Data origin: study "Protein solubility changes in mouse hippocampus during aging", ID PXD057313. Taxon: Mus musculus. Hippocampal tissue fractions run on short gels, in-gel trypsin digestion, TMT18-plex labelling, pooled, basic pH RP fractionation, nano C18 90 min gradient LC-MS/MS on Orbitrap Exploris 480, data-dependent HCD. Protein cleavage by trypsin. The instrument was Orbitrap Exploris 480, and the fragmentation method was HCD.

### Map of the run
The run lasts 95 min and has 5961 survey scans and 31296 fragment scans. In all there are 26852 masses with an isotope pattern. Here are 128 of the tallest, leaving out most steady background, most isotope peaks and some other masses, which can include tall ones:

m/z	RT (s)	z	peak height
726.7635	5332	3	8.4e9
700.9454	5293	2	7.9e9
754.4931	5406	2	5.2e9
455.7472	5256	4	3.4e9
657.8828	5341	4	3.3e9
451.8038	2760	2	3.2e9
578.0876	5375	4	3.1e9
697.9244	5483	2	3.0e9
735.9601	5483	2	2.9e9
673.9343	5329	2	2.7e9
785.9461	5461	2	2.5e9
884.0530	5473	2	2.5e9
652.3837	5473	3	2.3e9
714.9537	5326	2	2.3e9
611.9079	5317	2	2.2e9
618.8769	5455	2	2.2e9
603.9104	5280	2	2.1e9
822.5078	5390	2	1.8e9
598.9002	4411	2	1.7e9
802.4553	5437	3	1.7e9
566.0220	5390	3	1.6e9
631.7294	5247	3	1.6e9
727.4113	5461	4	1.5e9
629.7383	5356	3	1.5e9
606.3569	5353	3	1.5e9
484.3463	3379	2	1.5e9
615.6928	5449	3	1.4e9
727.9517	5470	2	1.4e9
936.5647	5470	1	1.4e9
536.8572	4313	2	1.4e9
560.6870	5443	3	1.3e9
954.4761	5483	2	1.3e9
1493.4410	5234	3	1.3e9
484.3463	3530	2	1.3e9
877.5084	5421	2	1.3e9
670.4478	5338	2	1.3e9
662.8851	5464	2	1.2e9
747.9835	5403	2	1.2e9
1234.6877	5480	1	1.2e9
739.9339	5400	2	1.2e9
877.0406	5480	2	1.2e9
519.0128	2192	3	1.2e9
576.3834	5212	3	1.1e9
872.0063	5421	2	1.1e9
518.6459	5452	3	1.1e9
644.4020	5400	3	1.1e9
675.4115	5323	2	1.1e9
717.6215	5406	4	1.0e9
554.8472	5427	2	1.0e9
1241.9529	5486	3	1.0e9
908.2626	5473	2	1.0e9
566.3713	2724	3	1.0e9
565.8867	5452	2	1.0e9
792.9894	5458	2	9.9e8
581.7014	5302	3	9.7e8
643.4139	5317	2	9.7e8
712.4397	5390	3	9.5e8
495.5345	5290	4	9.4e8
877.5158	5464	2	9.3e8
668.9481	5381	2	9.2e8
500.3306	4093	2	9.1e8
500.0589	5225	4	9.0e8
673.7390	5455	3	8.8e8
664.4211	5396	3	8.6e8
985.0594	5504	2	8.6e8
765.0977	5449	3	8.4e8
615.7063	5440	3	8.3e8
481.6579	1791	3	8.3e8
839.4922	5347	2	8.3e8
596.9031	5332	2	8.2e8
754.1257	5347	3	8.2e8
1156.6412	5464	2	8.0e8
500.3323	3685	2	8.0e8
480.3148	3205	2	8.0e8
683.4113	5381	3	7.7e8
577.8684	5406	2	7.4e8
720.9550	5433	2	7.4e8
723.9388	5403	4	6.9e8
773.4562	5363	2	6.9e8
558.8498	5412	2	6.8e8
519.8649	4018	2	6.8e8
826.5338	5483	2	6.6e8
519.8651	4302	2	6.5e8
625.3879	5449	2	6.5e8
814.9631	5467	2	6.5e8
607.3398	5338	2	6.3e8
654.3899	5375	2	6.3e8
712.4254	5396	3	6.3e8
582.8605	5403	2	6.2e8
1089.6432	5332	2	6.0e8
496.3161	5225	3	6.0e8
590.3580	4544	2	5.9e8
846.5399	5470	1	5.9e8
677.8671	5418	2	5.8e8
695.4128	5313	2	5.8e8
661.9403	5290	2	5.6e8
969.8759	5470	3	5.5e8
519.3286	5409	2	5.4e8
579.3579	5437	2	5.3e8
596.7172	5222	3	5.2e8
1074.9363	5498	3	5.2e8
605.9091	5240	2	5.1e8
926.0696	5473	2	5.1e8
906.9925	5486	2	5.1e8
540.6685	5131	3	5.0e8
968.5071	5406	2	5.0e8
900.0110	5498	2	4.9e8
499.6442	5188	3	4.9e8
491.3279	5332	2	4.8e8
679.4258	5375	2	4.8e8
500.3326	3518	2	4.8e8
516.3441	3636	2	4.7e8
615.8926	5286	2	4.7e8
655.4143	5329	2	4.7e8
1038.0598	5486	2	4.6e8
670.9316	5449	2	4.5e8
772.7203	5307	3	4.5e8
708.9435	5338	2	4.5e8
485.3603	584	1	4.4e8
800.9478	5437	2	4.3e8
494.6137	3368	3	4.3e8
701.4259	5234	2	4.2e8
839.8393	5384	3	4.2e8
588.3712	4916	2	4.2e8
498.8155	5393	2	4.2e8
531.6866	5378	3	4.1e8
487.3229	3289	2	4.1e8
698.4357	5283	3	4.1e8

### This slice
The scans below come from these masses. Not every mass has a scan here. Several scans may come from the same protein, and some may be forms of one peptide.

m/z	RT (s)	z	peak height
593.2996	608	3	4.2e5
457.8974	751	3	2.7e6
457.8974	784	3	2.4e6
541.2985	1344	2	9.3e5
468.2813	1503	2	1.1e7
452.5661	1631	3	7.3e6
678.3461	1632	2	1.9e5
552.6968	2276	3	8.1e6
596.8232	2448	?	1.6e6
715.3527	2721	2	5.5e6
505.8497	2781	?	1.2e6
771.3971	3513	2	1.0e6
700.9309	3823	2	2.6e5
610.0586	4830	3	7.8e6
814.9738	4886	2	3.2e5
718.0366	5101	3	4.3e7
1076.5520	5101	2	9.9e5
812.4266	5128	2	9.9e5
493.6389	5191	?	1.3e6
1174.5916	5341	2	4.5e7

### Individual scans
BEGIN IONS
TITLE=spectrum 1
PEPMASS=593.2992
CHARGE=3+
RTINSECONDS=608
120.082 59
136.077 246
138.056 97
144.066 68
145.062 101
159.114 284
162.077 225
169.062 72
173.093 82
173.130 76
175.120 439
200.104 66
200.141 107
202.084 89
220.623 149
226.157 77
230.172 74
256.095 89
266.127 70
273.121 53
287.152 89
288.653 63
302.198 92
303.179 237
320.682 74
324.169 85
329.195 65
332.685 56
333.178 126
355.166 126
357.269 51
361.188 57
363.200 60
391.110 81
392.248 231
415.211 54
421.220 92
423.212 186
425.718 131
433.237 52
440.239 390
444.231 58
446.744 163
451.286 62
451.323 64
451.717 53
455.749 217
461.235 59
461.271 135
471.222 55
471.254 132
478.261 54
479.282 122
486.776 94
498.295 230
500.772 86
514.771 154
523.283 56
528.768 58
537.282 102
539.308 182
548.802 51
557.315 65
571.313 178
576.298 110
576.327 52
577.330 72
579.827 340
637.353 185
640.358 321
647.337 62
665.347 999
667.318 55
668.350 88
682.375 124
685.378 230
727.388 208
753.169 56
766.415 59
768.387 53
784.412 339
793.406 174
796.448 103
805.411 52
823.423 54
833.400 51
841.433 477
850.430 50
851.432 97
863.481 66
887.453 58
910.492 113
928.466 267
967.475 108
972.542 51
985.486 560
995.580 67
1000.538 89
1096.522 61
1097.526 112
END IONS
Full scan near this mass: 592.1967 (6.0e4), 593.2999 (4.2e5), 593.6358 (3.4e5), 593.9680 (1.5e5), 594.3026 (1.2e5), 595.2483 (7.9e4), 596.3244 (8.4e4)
Proposed peptides:
#1 (tmtpro)-SSDAQGSGGSTVHQR: confident
Source protein: Band 4.1-like protein 4A (Epb41l4a, P52963)
Ion assignments: GS internal = 145.062, y1 = 175.120, AQ internal = 200.104, GSG internal = 202.084, y3²⁺ = 220.623, HQ internal = 266.127, QGS internal = 273.121, y2 = 303.179, y5²⁺ = 320.682, b1 = 392.248, y8²⁺ = 421.220, y3-NH3 = 423.212, y3 = 440.239, a2 = 451.286, b2-H2O = 461.271, b2 = 479.282, y4 = 539.308, b3-H2O = 576.298, a4 = 637.353, y5 = 640.358, b4-H2O = 647.337, b4 = 665.347, y6 = 727.388, y7 = 784.412, b5 = 793.406, y8-H2O = 823.423, b6-NH3 = 833.400, y8 = 841.433, b6 = 850.430, y9 = 928.466, y10-H2O = 967.475, y10 = 985.486, y11-NH3 = 1096.522

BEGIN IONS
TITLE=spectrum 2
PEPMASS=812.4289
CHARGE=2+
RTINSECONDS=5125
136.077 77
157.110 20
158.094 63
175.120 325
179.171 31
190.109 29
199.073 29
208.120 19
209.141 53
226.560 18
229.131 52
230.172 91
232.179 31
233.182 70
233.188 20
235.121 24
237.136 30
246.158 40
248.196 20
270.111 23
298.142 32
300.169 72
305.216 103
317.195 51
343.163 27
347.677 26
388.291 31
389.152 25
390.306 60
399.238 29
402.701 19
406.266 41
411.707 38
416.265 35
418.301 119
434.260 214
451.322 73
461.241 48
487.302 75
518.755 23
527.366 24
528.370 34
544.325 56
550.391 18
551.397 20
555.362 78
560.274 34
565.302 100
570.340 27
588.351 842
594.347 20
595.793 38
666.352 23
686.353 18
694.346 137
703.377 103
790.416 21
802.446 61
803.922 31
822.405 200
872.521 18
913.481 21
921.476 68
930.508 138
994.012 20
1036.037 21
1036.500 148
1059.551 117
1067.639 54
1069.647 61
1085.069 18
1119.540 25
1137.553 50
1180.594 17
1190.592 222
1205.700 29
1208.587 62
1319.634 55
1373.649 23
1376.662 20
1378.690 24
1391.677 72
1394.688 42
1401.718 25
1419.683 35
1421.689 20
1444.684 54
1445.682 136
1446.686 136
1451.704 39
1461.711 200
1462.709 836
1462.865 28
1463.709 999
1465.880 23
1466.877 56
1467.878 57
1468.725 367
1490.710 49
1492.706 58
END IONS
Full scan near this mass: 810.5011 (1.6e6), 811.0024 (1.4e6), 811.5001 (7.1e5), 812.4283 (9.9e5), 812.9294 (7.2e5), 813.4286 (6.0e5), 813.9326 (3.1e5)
Proposed peptides:
#1 (tmtpro)-EMEQVDTAVAAR: confident
Source protein: Small G protein signaling modulator 2 (Sgsm2, Q80U12)
Ion assignments: y1-H2O = 157.110, y1-NH3 = 158.094, y1 = 175.120, y2-NH3 = 229.131, y2 = 246.158, y3-NH3 = 300.169, tag ion = 305.216, y3 = 317.195, QVD internal = 343.163, MEQ internal = 389.152, y4-NH3 = 399.238, a1 = 406.266, y4 = 416.265, b1 = 434.260, y5 = 487.302, b2 = 565.302, y6-H2O = 570.340, y6 = 588.351, a3 = 666.352, y7-NH3 = 686.353, b3 = 694.346, y7 = 703.377, y8 = 802.446, b4 = 822.405, y9-NH3 = 913.481, b5 = 921.476, y9 = 930.508, b6 = 1036.500, y10 = 1059.551, b7-H2O = 1119.540, b7 = 1137.553, a8 = 1180.594, y11 = 1190.592, b8 = 1208.587, b10 = 1378.690

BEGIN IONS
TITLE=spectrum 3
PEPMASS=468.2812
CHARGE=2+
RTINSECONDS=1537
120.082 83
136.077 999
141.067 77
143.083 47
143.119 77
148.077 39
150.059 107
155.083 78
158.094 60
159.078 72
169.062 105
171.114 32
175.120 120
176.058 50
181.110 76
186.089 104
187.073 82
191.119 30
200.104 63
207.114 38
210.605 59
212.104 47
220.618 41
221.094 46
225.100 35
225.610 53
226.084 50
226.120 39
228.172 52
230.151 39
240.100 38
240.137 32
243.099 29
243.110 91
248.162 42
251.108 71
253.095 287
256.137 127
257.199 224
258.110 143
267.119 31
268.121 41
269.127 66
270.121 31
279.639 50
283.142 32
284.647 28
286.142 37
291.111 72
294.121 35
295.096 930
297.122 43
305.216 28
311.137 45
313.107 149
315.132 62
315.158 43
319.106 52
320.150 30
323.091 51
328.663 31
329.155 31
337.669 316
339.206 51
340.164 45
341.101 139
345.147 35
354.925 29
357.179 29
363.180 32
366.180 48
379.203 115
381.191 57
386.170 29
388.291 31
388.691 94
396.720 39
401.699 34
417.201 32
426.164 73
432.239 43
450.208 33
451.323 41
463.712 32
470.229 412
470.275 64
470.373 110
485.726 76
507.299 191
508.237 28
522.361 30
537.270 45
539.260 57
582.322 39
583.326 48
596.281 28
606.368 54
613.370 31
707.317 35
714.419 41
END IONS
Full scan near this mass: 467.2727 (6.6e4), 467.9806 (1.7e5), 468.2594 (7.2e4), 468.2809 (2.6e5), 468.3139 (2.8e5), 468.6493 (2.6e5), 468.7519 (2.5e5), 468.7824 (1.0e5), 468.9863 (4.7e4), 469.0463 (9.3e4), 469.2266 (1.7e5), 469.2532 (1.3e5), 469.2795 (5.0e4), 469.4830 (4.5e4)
Proposed peptides: unknown

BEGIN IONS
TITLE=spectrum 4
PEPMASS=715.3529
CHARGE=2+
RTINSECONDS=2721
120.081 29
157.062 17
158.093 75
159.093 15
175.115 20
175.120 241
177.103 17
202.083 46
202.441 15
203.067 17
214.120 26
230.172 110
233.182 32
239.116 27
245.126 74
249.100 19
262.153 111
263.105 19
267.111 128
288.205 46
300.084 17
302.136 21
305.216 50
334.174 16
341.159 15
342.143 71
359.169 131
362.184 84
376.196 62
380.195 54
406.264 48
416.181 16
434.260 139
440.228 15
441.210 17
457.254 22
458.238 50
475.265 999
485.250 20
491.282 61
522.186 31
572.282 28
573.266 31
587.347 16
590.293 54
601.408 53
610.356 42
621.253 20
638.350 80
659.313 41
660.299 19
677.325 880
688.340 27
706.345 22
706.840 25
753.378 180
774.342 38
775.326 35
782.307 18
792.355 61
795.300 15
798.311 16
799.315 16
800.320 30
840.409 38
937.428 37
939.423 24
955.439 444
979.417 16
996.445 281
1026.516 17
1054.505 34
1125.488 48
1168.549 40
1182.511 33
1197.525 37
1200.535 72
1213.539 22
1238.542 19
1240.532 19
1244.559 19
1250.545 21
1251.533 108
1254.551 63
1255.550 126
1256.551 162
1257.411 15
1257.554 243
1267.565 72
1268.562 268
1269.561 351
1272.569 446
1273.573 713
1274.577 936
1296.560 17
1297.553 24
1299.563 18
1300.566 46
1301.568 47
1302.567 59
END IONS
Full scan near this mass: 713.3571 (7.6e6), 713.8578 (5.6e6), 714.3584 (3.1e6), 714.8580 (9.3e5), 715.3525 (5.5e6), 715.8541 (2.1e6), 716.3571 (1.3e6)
Proposed peptides:
#1 (tmtpro)-EGFDSDVNSR: confident
Source protein: Elongator complex protein 5 (Elp5, Q99L85)
Ion assignments: imm F = 120.081, y1-NH3 = 158.093, y1 = 175.120, NS internal = 202.083, DS internal = 203.067, VN internal = 214.120, y2-NH3 = 245.126, y2 = 262.153, FD internal = 263.105, SDV internal = 302.136, tag ion = 305.216, y3-NH3 = 359.169, y3 = 376.196, a1 = 406.264, SDVN internal = 416.181, b1 = 434.260, y4-H2O = 457.254, y4-NH3 = 458.238, y4 = 475.265, b2 = 491.282, y5-H2O = 572.282, y5-NH3 = 573.266, y5 = 590.293, a3 = 610.356, b3 = 638.350, y6-H2O = 659.313, y6-NH3 = 660.299, y6 = 677.325, parent-H2O²⁺ = 706.345, parent-NH3²⁺ = 706.840, b4 = 753.378, y7-H2O = 774.342, y7-NH3 = 775.326, y7 = 792.355, b5 = 840.409, b6-H2O = 937.428, y8 = 939.423, b6 = 955.439, y9-NH3 = 979.417, y9 = 996.445, a7 = 1026.516, b7 = 1054.505, b8 = 1168.549

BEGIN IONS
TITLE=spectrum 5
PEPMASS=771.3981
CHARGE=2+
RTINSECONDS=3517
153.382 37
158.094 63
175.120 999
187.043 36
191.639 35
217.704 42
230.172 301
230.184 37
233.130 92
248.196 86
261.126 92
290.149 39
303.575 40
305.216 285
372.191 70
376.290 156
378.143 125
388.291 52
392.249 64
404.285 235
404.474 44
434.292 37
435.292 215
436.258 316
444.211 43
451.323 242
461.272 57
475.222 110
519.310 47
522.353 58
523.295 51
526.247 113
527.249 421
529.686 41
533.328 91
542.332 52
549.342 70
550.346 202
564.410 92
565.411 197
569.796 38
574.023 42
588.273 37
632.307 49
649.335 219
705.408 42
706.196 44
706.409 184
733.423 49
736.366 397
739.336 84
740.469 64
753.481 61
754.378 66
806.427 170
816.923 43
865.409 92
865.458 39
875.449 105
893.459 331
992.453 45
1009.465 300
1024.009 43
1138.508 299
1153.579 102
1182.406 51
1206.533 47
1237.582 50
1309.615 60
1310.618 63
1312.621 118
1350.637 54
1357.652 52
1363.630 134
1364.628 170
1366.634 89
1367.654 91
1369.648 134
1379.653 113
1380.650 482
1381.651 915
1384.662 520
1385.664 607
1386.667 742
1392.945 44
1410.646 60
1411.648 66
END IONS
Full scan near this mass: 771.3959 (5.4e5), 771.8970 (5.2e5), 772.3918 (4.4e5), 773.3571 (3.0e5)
Proposed peptides:
#1 (tmtpro)-VEGSESPYVDR: confident
Source protein: Splicing factor ESS-2 homolog (Ess2, O70279)
Ion assignments: y1-NH3 = 158.094, y1 = 175.120, y2 = 290.149, tag ion = 305.216, y3-NH3 = 372.191, a1 = 376.290, b1 = 404.285, PYVD internal = 475.222, b2 = 533.328, y5-NH3 = 632.307, y5 = 649.335, y6 = 736.366, b5 = 806.427, y7 = 865.409, a6 = 865.458, b6-H2O = 875.449, b6 = 893.459, y9 = 1009.465, y10 = 1138.508, b8 = 1153.579

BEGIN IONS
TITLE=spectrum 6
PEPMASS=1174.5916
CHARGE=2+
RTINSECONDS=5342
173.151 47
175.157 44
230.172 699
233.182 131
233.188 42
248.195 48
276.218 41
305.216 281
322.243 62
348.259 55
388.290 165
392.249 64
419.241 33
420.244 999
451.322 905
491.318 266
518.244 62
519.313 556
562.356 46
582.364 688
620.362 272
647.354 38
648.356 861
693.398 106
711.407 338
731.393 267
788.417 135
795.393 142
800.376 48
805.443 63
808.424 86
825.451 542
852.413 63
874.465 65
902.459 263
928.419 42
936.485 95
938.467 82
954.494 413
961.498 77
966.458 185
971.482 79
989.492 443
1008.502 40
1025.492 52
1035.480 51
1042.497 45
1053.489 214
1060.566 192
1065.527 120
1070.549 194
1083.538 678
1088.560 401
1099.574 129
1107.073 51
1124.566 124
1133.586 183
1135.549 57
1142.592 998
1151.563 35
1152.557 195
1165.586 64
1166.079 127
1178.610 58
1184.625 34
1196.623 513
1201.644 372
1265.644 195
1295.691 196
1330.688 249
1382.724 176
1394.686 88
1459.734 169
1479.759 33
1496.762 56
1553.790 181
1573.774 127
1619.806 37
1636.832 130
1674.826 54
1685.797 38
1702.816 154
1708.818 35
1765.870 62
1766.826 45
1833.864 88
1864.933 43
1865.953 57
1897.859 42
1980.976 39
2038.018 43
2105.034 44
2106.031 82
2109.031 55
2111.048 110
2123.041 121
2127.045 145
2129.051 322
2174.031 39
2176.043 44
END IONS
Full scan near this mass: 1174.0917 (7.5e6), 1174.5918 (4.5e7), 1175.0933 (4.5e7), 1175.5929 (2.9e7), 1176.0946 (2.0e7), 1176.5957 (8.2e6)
Proposed peptides:
#1 (tmtpro)-DVEM(ox)GNSVIEENEMK(tmtpro): confident
Source protein: Excitatory amino acid transporter 1 (Slc1a3, P56564)
Ion assignments: tag ion = 305.216, a1 = 392.249, b1 = 420.244, y1 = 451.322, a2 = 491.318, b2 = 519.313, y2 = 582.364, a3 = 620.362, b3 = 648.356, y3-H2O = 693.398, y3 = 711.407, b4-CH4SO = 731.393, b5-CH4SO = 788.417, b4 = 795.393, y4-NH3 = 808.424, y4 = 825.451, b5 = 852.413, b6-CH4SO = 902.459, y5-H2O = 936.485, a6 = 938.467, y5 = 954.494, b6 = 966.458, b7-CH4SO = 989.492, a7 = 1025.492, b7-H2O = 1035.480, b7 = 1053.489, y6-H2O = 1065.527, y6 = 1083.538, b8-CH4SO = 1088.560, a8 = 1124.566, parent-CH4SO²⁺ = 1142.592, b8 = 1152.557, parent-H2O²⁺ = 1165.586, parent-NH3²⁺ = 1166.079, y7-H2O = 1178.610, y7 = 1196.623, b9-CH4SO = 1201.644, b9 = 1265.644, y8 = 1295.691, b10-CH4SO = 1330.688, y9 = 1382.724, b10 = 1394.686, b11-CH4SO = 1459.734, y10 = 1496.762, y11 = 1553.790, b12-CH4SO = 1573.774, y12-CH4SO = 1636.832, b13-CH4SO = 1702.816, y13-CH4SO = 1765.870, b13 = 1766.826, b14-CH4SO = 1833.864, y14-CH4SO = 1864.933, b14 = 1897.859

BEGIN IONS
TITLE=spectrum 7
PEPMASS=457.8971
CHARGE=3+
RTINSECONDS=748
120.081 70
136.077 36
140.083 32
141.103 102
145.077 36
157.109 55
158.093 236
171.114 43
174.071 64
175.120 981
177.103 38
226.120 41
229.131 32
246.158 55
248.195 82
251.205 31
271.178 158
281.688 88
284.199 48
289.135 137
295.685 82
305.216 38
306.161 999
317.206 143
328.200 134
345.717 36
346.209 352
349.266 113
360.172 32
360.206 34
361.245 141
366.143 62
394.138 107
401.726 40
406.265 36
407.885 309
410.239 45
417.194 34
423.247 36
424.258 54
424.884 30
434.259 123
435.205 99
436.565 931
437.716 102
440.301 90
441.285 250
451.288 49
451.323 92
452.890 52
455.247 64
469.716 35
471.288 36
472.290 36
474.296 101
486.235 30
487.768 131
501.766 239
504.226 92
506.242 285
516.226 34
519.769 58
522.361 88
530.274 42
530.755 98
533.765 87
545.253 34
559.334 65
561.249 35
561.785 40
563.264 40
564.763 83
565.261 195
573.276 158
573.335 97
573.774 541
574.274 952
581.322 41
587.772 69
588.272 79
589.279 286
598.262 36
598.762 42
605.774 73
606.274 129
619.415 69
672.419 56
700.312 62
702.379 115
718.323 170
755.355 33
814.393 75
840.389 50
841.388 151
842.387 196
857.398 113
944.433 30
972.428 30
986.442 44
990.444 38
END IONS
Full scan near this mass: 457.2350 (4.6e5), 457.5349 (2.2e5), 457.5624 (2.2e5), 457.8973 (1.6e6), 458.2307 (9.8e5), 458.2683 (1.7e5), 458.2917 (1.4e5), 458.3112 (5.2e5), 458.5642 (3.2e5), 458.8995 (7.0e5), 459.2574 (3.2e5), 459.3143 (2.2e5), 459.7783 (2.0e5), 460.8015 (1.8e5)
Proposed peptides:
#1 (tmtpro)-EREM(ox)AEMR: confident
Source protein: Prelamin-A/C (Lmna, P48678)
Ion assignments: y1-H2O = 157.109, y1-NH3 = 158.093, y1 = 175.120, y2-NH3 = 289.135, b2²⁺ = 295.685, tag ion = 305.216, y2 = 306.161, b3²⁺ = 360.206, a1 = 406.265, y3-H2O = 417.194, b1 = 434.259, y3 = 435.205, parent-CH4SO³⁺ = 436.565, y7-CH4SO²⁺ = 437.716, y7²⁺ = 469.716, REM(ox)A internal = 504.226, y4 = 506.242, b6²⁺ = 533.765, b2-NH3 = 573.335, y5-CH4SO = 589.279, b3-NH3 = 702.379, y6-CH4SO = 718.323

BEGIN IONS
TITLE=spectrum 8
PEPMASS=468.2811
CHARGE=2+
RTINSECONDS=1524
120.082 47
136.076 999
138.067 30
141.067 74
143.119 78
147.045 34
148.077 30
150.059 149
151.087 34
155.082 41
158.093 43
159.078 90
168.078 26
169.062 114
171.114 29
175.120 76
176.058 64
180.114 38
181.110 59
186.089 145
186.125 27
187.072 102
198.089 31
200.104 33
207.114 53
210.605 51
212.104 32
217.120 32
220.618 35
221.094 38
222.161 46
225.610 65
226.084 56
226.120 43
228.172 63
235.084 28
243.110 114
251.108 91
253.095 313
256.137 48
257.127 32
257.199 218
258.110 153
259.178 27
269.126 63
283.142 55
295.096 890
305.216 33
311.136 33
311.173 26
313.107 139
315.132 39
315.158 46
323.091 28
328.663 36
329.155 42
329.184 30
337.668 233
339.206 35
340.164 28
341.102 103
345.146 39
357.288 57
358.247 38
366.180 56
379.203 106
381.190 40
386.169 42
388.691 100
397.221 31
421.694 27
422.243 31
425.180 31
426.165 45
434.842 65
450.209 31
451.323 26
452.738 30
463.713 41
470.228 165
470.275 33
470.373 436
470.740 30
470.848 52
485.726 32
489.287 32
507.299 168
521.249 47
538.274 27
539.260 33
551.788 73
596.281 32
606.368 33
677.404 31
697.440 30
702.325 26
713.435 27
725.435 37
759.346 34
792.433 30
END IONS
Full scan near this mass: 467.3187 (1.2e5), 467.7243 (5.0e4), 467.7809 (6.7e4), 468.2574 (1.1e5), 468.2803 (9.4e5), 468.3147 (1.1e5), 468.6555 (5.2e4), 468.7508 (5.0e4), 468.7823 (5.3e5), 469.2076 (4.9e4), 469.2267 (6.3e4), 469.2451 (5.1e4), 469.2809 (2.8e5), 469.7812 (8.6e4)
Proposed peptides: not identified

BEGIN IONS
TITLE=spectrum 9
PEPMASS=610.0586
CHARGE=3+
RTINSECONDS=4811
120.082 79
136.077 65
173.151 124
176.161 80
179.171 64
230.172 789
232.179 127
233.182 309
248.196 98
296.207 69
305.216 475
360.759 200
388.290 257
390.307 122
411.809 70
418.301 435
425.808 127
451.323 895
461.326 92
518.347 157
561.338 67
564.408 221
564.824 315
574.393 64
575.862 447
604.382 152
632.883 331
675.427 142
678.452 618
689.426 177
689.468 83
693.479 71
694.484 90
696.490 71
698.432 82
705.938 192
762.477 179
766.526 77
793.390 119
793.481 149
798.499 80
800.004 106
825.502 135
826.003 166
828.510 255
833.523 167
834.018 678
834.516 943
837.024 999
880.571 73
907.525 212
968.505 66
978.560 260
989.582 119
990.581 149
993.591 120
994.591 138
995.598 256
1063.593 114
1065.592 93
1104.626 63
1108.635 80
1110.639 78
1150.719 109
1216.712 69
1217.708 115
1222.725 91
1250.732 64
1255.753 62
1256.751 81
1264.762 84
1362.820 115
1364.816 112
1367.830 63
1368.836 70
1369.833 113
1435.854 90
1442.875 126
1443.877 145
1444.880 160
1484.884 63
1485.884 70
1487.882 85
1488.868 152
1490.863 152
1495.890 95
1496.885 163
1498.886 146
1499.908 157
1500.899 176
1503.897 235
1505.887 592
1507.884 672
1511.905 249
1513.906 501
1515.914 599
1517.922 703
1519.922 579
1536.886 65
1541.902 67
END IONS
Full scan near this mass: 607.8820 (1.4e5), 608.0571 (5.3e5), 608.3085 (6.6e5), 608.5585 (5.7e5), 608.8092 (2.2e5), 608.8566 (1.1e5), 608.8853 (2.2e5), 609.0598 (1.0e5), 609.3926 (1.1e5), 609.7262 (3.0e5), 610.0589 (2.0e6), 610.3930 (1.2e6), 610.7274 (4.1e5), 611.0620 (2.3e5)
Proposed peptides:
#1 (tmtpro)-LK(tmtpro)ANDNLK(tmtpro): confident
Source protein: Receptor-type tyrosine-protein phosphatase delta (Ptprd, Q64487)
Ion assignments: tag ion = 305.216, a1 = 390.307, b1 = 418.301, b2²⁺ = 425.808, y1 = 451.323, b3²⁺ = 461.326, b4²⁺ = 518.347, y2 = 564.408, b5²⁺ = 575.862, parent-NH3³⁺ = 604.382, b6²⁺ = 632.883, y3 = 678.452, b7²⁺ = 689.426, y7²⁺ = 705.938, y4 = 793.481, y5 = 907.525, y6 = 978.560, b5 = 1150.719, b6 = 1264.762

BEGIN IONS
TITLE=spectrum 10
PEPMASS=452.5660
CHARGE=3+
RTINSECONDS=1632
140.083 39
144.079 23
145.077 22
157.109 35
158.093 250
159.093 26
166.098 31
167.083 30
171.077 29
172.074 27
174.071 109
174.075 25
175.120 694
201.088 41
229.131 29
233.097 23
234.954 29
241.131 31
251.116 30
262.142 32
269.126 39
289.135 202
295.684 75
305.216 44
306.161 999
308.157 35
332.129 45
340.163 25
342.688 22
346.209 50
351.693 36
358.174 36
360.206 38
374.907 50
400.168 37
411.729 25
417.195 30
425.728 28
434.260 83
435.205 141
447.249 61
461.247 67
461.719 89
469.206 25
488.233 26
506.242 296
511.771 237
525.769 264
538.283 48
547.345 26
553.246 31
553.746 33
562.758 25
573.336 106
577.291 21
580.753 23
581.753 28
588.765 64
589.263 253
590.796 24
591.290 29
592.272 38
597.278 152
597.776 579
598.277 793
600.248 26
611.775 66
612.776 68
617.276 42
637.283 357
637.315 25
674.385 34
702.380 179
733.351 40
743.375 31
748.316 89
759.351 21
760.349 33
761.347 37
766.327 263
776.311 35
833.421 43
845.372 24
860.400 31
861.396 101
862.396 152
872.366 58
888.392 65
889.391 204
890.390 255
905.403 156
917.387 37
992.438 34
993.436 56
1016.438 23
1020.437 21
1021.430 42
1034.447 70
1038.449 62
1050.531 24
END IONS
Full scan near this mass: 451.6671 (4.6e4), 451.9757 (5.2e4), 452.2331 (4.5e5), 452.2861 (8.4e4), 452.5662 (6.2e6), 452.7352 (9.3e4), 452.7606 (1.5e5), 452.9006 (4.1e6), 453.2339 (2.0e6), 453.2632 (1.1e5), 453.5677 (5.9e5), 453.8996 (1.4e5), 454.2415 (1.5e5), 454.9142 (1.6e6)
Relative to scan 7, the neutral mass is about 15.99 Da lighter. The peaks in common include scan 7's b1, b2²⁺, b3²⁺, y1, y2, y3 and y4. Shifted by that mass, divided by the ion's charge: that scan's b6²⁺ to 525.769, y7²⁺ to 461.719.
Proposed peptides:
#1 (tmtpro)-EREMAEMR: confident
Source protein: Prelamin-A/C (Lmna, P48678)
Ion assignments: y1-H2O = 157.109, y1-NH3 = 158.093, y1 = 175.120, AE internal = 201.088, y2-NH3 = 289.135, b2²⁺ = 295.684, tag ion = 305.216, y2 = 306.161, EMA internal = 332.129, b3-NH3²⁺ = 351.693, b3²⁺ = 360.206, y3-H2O = 417.195, b4²⁺ = 425.728, b1 = 434.260, y3 = 435.205, b5²⁺ = 461.247, y7²⁺ = 461.719, y4-H2O = 488.233, y4 = 506.242, b6²⁺ = 525.769, b2-NH3 = 573.336, b7²⁺ = 591.290, y5 = 637.283, b3-NH3 = 702.380, y6-H2O = 748.316, y6 = 766.327, b4-NH3 = 833.421, y7-NH3 = 905.403, b6 = 1050.531

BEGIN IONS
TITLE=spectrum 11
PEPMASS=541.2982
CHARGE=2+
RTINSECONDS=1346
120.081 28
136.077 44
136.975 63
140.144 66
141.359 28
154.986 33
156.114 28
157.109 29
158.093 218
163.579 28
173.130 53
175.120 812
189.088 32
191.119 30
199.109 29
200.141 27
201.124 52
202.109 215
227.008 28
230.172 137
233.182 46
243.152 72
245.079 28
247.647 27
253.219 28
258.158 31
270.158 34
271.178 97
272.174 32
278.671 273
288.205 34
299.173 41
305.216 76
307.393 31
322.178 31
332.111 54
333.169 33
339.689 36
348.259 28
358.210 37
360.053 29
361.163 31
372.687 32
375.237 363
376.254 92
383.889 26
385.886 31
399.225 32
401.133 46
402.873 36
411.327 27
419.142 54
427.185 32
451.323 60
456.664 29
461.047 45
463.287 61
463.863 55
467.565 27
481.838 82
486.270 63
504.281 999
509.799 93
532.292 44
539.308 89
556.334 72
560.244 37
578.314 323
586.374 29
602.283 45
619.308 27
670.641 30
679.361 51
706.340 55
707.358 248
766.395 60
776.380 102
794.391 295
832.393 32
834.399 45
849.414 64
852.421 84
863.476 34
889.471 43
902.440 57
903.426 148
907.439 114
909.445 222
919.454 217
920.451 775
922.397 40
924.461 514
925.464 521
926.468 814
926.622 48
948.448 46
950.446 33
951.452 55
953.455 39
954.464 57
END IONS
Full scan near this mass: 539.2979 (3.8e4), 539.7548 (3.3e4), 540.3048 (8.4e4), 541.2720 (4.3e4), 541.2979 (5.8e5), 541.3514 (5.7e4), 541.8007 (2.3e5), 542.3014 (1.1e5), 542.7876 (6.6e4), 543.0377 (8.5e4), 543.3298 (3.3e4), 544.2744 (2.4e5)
Proposed peptides:
#1 (tmtpro)-ASDESLR: probable
Source protein: Sodium-dependent phosphate transporter 2 (Slc20a2, Q80UP8)
Ion assignments: y1-H2O = 157.109, y1-NH3 = 158.093, y1 = 175.120, y2-NH3 = 271.178, y2 = 288.205, tag ion = 305.216, SDE internal = 332.111, a1 = 348.259, y3-NH3 = 358.210, y3 = 375.237, b1 = 376.254, SDES internal = 419.142, b2 = 463.287, y4-H2O = 486.270, y4 = 504.281, parent-H2O²⁺ = 532.292, b3 = 578.314, y5-NH3 = 602.283, y5 = 619.308, a4 = 679.361, y6 = 706.340, b4 = 707.358, a5 = 766.395, b5-H2O = 776.380, b5 = 794.391, b6-H2O = 889.471

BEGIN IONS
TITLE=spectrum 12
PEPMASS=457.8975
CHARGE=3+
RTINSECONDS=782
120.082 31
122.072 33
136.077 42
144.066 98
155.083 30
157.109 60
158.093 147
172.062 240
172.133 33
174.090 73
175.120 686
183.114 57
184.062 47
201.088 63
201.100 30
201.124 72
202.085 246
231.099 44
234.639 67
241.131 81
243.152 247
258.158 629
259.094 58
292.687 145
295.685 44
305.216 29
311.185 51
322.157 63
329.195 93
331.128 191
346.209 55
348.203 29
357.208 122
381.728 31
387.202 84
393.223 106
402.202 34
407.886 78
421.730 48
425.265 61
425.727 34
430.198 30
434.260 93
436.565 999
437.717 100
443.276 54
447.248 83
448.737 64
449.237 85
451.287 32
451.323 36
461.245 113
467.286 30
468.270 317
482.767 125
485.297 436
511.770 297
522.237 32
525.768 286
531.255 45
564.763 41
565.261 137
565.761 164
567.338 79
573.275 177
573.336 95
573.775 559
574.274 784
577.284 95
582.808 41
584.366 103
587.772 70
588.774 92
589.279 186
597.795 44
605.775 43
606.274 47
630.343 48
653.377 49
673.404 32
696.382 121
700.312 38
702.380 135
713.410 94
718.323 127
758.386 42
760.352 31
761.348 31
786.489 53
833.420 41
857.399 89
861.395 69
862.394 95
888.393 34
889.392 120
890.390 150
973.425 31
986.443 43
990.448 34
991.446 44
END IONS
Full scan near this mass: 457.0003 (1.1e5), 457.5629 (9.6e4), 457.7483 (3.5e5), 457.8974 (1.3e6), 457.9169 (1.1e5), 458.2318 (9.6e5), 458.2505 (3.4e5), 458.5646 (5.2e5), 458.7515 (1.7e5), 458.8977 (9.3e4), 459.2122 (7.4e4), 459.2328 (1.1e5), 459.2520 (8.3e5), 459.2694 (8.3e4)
The same precursor as scan 7. A modification may sit on another residue here, which would move the fragments between the two sites. The peaks in common include scan 7's b1, b2²⁺ and y1.
Proposed peptides:
#1 (tmtpro)-EREMAEM(ox)R: probable
Source protein: Prelamin-A/C (Lmna, P48678)
Ion assignments: y1-H2O = 157.109, y1-NH3 = 158.093, y1 = 175.120, y2-CH4SO = 258.158, b2²⁺ = 295.685, tag ion = 305.216, y2 = 322.157, y3-CH4SO = 387.202, b4²⁺ = 425.727, b1 = 434.260, parent-CH4SO³⁺ = 436.565, b5²⁺ = 461.245, y4 = 522.237, b6²⁺ = 525.768, b2-NH3 = 573.336, y5-CH4SO = 589.279, b3-NH3 = 702.380, y6-CH4SO = 718.323, b4-NH3 = 833.420

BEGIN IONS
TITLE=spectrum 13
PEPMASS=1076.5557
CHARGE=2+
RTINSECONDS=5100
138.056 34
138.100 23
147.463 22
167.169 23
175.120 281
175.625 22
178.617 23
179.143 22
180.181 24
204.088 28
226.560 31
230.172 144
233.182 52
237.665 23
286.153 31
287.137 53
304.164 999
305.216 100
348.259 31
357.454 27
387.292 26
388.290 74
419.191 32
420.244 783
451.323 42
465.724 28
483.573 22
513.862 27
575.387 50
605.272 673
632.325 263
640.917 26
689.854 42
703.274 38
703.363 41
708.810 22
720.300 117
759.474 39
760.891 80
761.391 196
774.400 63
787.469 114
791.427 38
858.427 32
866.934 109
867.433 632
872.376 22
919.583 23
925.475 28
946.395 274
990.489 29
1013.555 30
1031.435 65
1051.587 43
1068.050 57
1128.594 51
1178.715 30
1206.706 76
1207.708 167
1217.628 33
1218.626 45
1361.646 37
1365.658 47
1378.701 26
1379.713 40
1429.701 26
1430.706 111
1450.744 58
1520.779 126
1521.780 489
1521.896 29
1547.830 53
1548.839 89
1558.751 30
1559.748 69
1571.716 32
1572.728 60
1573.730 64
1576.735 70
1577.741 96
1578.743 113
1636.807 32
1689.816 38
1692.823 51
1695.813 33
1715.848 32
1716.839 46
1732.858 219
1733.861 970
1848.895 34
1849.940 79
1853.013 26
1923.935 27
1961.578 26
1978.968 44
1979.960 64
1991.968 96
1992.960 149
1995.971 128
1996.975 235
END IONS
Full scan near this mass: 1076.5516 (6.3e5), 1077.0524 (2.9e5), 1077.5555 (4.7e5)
Proposed peptides:
#1 (tmtpro)-DPDAAK(tmtpro)PEDWDER: confident
Source protein: Calreticulin (Calr, P14211)
Ion assignments: y1 = 175.120, y2-H2O = 286.153, y2-NH3 = 287.137, y2 = 304.164, tag ion = 305.216, y3 = 419.191, b1 = 420.244, AAK(tmtpro) internal = 575.387, y4 = 605.272, b3 = 632.325, y8²⁺ = 689.854, y5-NH3 = 703.274, b4 = 703.363, y5 = 720.300, y10²⁺ = 760.891, b5 = 774.400, PDAAK(tmtpro) internal = 787.469, y12-NH3²⁺ = 858.427, y12²⁺ = 866.934, y7 = 946.395, a6 = 1178.715, b6 = 1206.706, y8 = 1378.701, y8 M+1 = 1379.713, y10 = 1520.779, b9 = 1547.830, b9 M+1 = 1548.839, y12 = 1732.858

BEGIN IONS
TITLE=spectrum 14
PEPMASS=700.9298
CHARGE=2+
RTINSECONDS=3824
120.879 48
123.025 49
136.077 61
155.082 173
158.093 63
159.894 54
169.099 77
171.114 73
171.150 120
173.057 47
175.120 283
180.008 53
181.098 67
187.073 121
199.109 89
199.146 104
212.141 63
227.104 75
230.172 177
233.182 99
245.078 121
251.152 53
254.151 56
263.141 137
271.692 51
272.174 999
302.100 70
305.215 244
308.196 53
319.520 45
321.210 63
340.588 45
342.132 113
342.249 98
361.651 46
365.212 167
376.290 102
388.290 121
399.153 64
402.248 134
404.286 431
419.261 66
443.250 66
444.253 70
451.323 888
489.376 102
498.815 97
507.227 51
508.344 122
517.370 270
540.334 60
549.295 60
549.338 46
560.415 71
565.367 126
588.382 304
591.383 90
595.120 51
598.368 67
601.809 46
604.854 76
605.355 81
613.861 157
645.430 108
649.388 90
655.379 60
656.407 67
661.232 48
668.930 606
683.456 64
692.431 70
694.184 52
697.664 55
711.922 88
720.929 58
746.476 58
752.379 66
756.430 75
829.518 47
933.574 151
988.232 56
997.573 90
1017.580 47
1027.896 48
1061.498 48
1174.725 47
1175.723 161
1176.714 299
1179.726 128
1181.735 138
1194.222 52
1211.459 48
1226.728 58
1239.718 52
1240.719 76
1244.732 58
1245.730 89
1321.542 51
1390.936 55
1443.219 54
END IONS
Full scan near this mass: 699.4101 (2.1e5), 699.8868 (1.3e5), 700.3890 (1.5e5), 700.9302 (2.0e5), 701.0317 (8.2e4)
Proposed peptides:
#1 (tmtpro)-VIQTM(ox)GK(tmtpro): confident
Source protein: Sodium-dependent phosphate transporter 2 (Slc20a2, Q80UP8) (or a close relative)
Ion assignments: tag ion = 305.215, a1 = 376.290, b1 = 404.286, y1 = 451.323, a2 = 489.376, y2 = 508.344, b2 = 517.370, y3-CH4SO = 591.383, b3 = 645.430, y3 = 655.379, parent-CH4SO²⁺ = 668.930, y4-CH4SO = 692.431, b4 = 746.476, y4 = 756.430, b5-CH4SO = 829.518, y6-CH4SO = 933.574, y6 = 997.573

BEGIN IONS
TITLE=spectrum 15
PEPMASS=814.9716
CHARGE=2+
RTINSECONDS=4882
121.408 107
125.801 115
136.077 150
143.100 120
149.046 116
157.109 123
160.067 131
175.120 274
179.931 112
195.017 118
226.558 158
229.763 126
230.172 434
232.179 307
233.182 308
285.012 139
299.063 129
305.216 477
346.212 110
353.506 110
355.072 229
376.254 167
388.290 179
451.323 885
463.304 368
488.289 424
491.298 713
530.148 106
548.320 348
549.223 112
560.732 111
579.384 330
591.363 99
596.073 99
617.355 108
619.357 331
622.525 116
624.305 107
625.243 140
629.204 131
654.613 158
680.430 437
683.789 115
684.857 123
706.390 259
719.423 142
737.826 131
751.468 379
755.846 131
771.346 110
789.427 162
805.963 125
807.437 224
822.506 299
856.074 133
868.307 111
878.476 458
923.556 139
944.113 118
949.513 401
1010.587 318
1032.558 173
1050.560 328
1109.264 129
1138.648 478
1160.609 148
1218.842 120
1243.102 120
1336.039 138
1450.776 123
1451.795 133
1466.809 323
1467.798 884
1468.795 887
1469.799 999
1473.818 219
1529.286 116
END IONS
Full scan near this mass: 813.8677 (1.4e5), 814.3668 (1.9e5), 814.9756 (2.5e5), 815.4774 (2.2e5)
Proposed peptides:
#1 (tmtpro)-WGASTAATQK(tmtpro): confident
Source protein: Apoptotic chromatin condensation inducer in the nucleus (Acin1, Q9JIX8)
Ion assignments: tag ion = 305.216, y1 = 451.323, a1 = 463.304, b1 = 491.298, b2 = 548.320, y2 = 579.384, a3 = 591.363, b3 = 619.357, y3 = 680.430, b4 = 706.390, y4 = 751.468, b5-H2O = 789.427, parent-H2O²⁺ = 805.963, b5 = 807.437, y5 = 822.506, b6 = 878.476, y6 = 923.556, b7 = 949.513, y7 = 1010.587, b8-H2O = 1032.558, b8 = 1050.560, y9 = 1138.648, b9-H2O = 1160.609

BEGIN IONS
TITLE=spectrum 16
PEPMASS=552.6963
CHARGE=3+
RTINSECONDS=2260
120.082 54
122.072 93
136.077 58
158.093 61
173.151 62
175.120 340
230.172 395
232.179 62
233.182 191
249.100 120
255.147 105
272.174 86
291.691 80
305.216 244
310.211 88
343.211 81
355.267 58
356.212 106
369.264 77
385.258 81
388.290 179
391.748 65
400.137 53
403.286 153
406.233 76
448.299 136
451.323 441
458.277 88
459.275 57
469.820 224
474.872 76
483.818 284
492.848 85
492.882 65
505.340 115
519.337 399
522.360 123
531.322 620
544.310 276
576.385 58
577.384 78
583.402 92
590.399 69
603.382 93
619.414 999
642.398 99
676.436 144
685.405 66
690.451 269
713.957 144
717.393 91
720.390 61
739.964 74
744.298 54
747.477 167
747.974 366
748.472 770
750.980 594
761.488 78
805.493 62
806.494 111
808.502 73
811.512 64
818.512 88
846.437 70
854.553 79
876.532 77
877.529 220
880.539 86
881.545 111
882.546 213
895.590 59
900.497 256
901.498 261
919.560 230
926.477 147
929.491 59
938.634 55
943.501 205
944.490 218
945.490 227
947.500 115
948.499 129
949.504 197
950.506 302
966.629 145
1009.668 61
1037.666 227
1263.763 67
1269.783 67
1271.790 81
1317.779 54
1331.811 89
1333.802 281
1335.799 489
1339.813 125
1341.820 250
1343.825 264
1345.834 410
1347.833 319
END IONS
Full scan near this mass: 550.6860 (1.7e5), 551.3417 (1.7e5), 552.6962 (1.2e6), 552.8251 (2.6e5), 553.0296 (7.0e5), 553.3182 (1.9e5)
Proposed peptides:
#1 (tmtpro)-K(tmtpro)TGAAPAK(tmtpro): confident
Source protein: Dihydrolipoyllysine-residue succinyltransferase component of 2-oxoglutarate dehydrogenase complex, mitochondrial (Dlst, Q9D2G2)
Ion assignments: tag ion = 305.216, y3²⁺ = 310.211, b1²⁺ = 369.264, b3²⁺ = 448.299, y1 = 451.323, b4²⁺ = 483.818, b5²⁺ = 519.337, y2 = 522.360, b7²⁺ = 603.382, y3 = 619.414, y4 = 690.451, y5 = 761.488, y6 = 818.512, b3 = 895.590, y7 = 919.560, a4 = 938.634, b4 = 966.629, a5 = 1009.668, b5 = 1037.666

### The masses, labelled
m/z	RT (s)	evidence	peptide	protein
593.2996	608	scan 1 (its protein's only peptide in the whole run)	(tmtpro)-SSDAQGSGGSTVHQR	Epb41l4a (rests on one peptide)
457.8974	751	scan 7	(tmtpro)-EREM(ox)AEMR	Lmna
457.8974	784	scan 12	(tmtpro)-EREMAEM(ox)R	Lmna
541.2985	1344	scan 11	(tmtpro)-ASDESLR	Slc20a2
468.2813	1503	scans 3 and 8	unknown	-
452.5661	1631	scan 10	(tmtpro)-EREMAEMR	Lmna
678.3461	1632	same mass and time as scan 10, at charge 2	(tmtpro)-EREMAEMR	Lmna
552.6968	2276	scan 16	(tmtpro)-K(tmtpro)TGAAPAK(tmtpro)	Dlst
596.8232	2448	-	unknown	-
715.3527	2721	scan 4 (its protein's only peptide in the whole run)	(tmtpro)-EGFDSDVNSR	Elp5 (rests on one peptide)
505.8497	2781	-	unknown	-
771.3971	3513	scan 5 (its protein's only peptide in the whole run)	(tmtpro)-VEGSESPYVDR	Ess2 (rests on one peptide)
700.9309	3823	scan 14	(tmtpro)-VIQTM(ox)GK(tmtpro)	Slc20a2 (or a close relative)
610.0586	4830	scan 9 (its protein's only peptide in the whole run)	(tmtpro)-LK(tmtpro)ANDNLK(tmtpro)	Ptprd (rests on one peptide)
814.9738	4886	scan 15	(tmtpro)-WGASTAATQK(tmtpro)	Acin1
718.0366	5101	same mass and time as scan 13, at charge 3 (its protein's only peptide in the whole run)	(tmtpro)-DPDAAK(tmtpro)PEDWDER	Calr (rests on one peptide)
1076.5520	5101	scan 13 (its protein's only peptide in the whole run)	(tmtpro)-DPDAAK(tmtpro)PEDWDER	Calr (rests on one peptide)
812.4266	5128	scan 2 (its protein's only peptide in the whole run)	(tmtpro)-EMEQVDTAVAAR	Sgsm2 (rests on one peptide)
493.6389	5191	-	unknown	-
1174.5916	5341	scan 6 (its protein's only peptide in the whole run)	(tmtpro)-DVEM(ox)GNSVIEENEMK(tmtpro)	Slc1a3 (rests on one peptide)

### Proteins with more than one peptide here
- Scans 11 and 14: 2 peptides of Sodium-dependent phosphate transporter 2 (Slc20a2, Q80UP8). These scans cover residues 255-261 and 556-562 of its 656 residues. 1 of the peptides could also come from a close relative.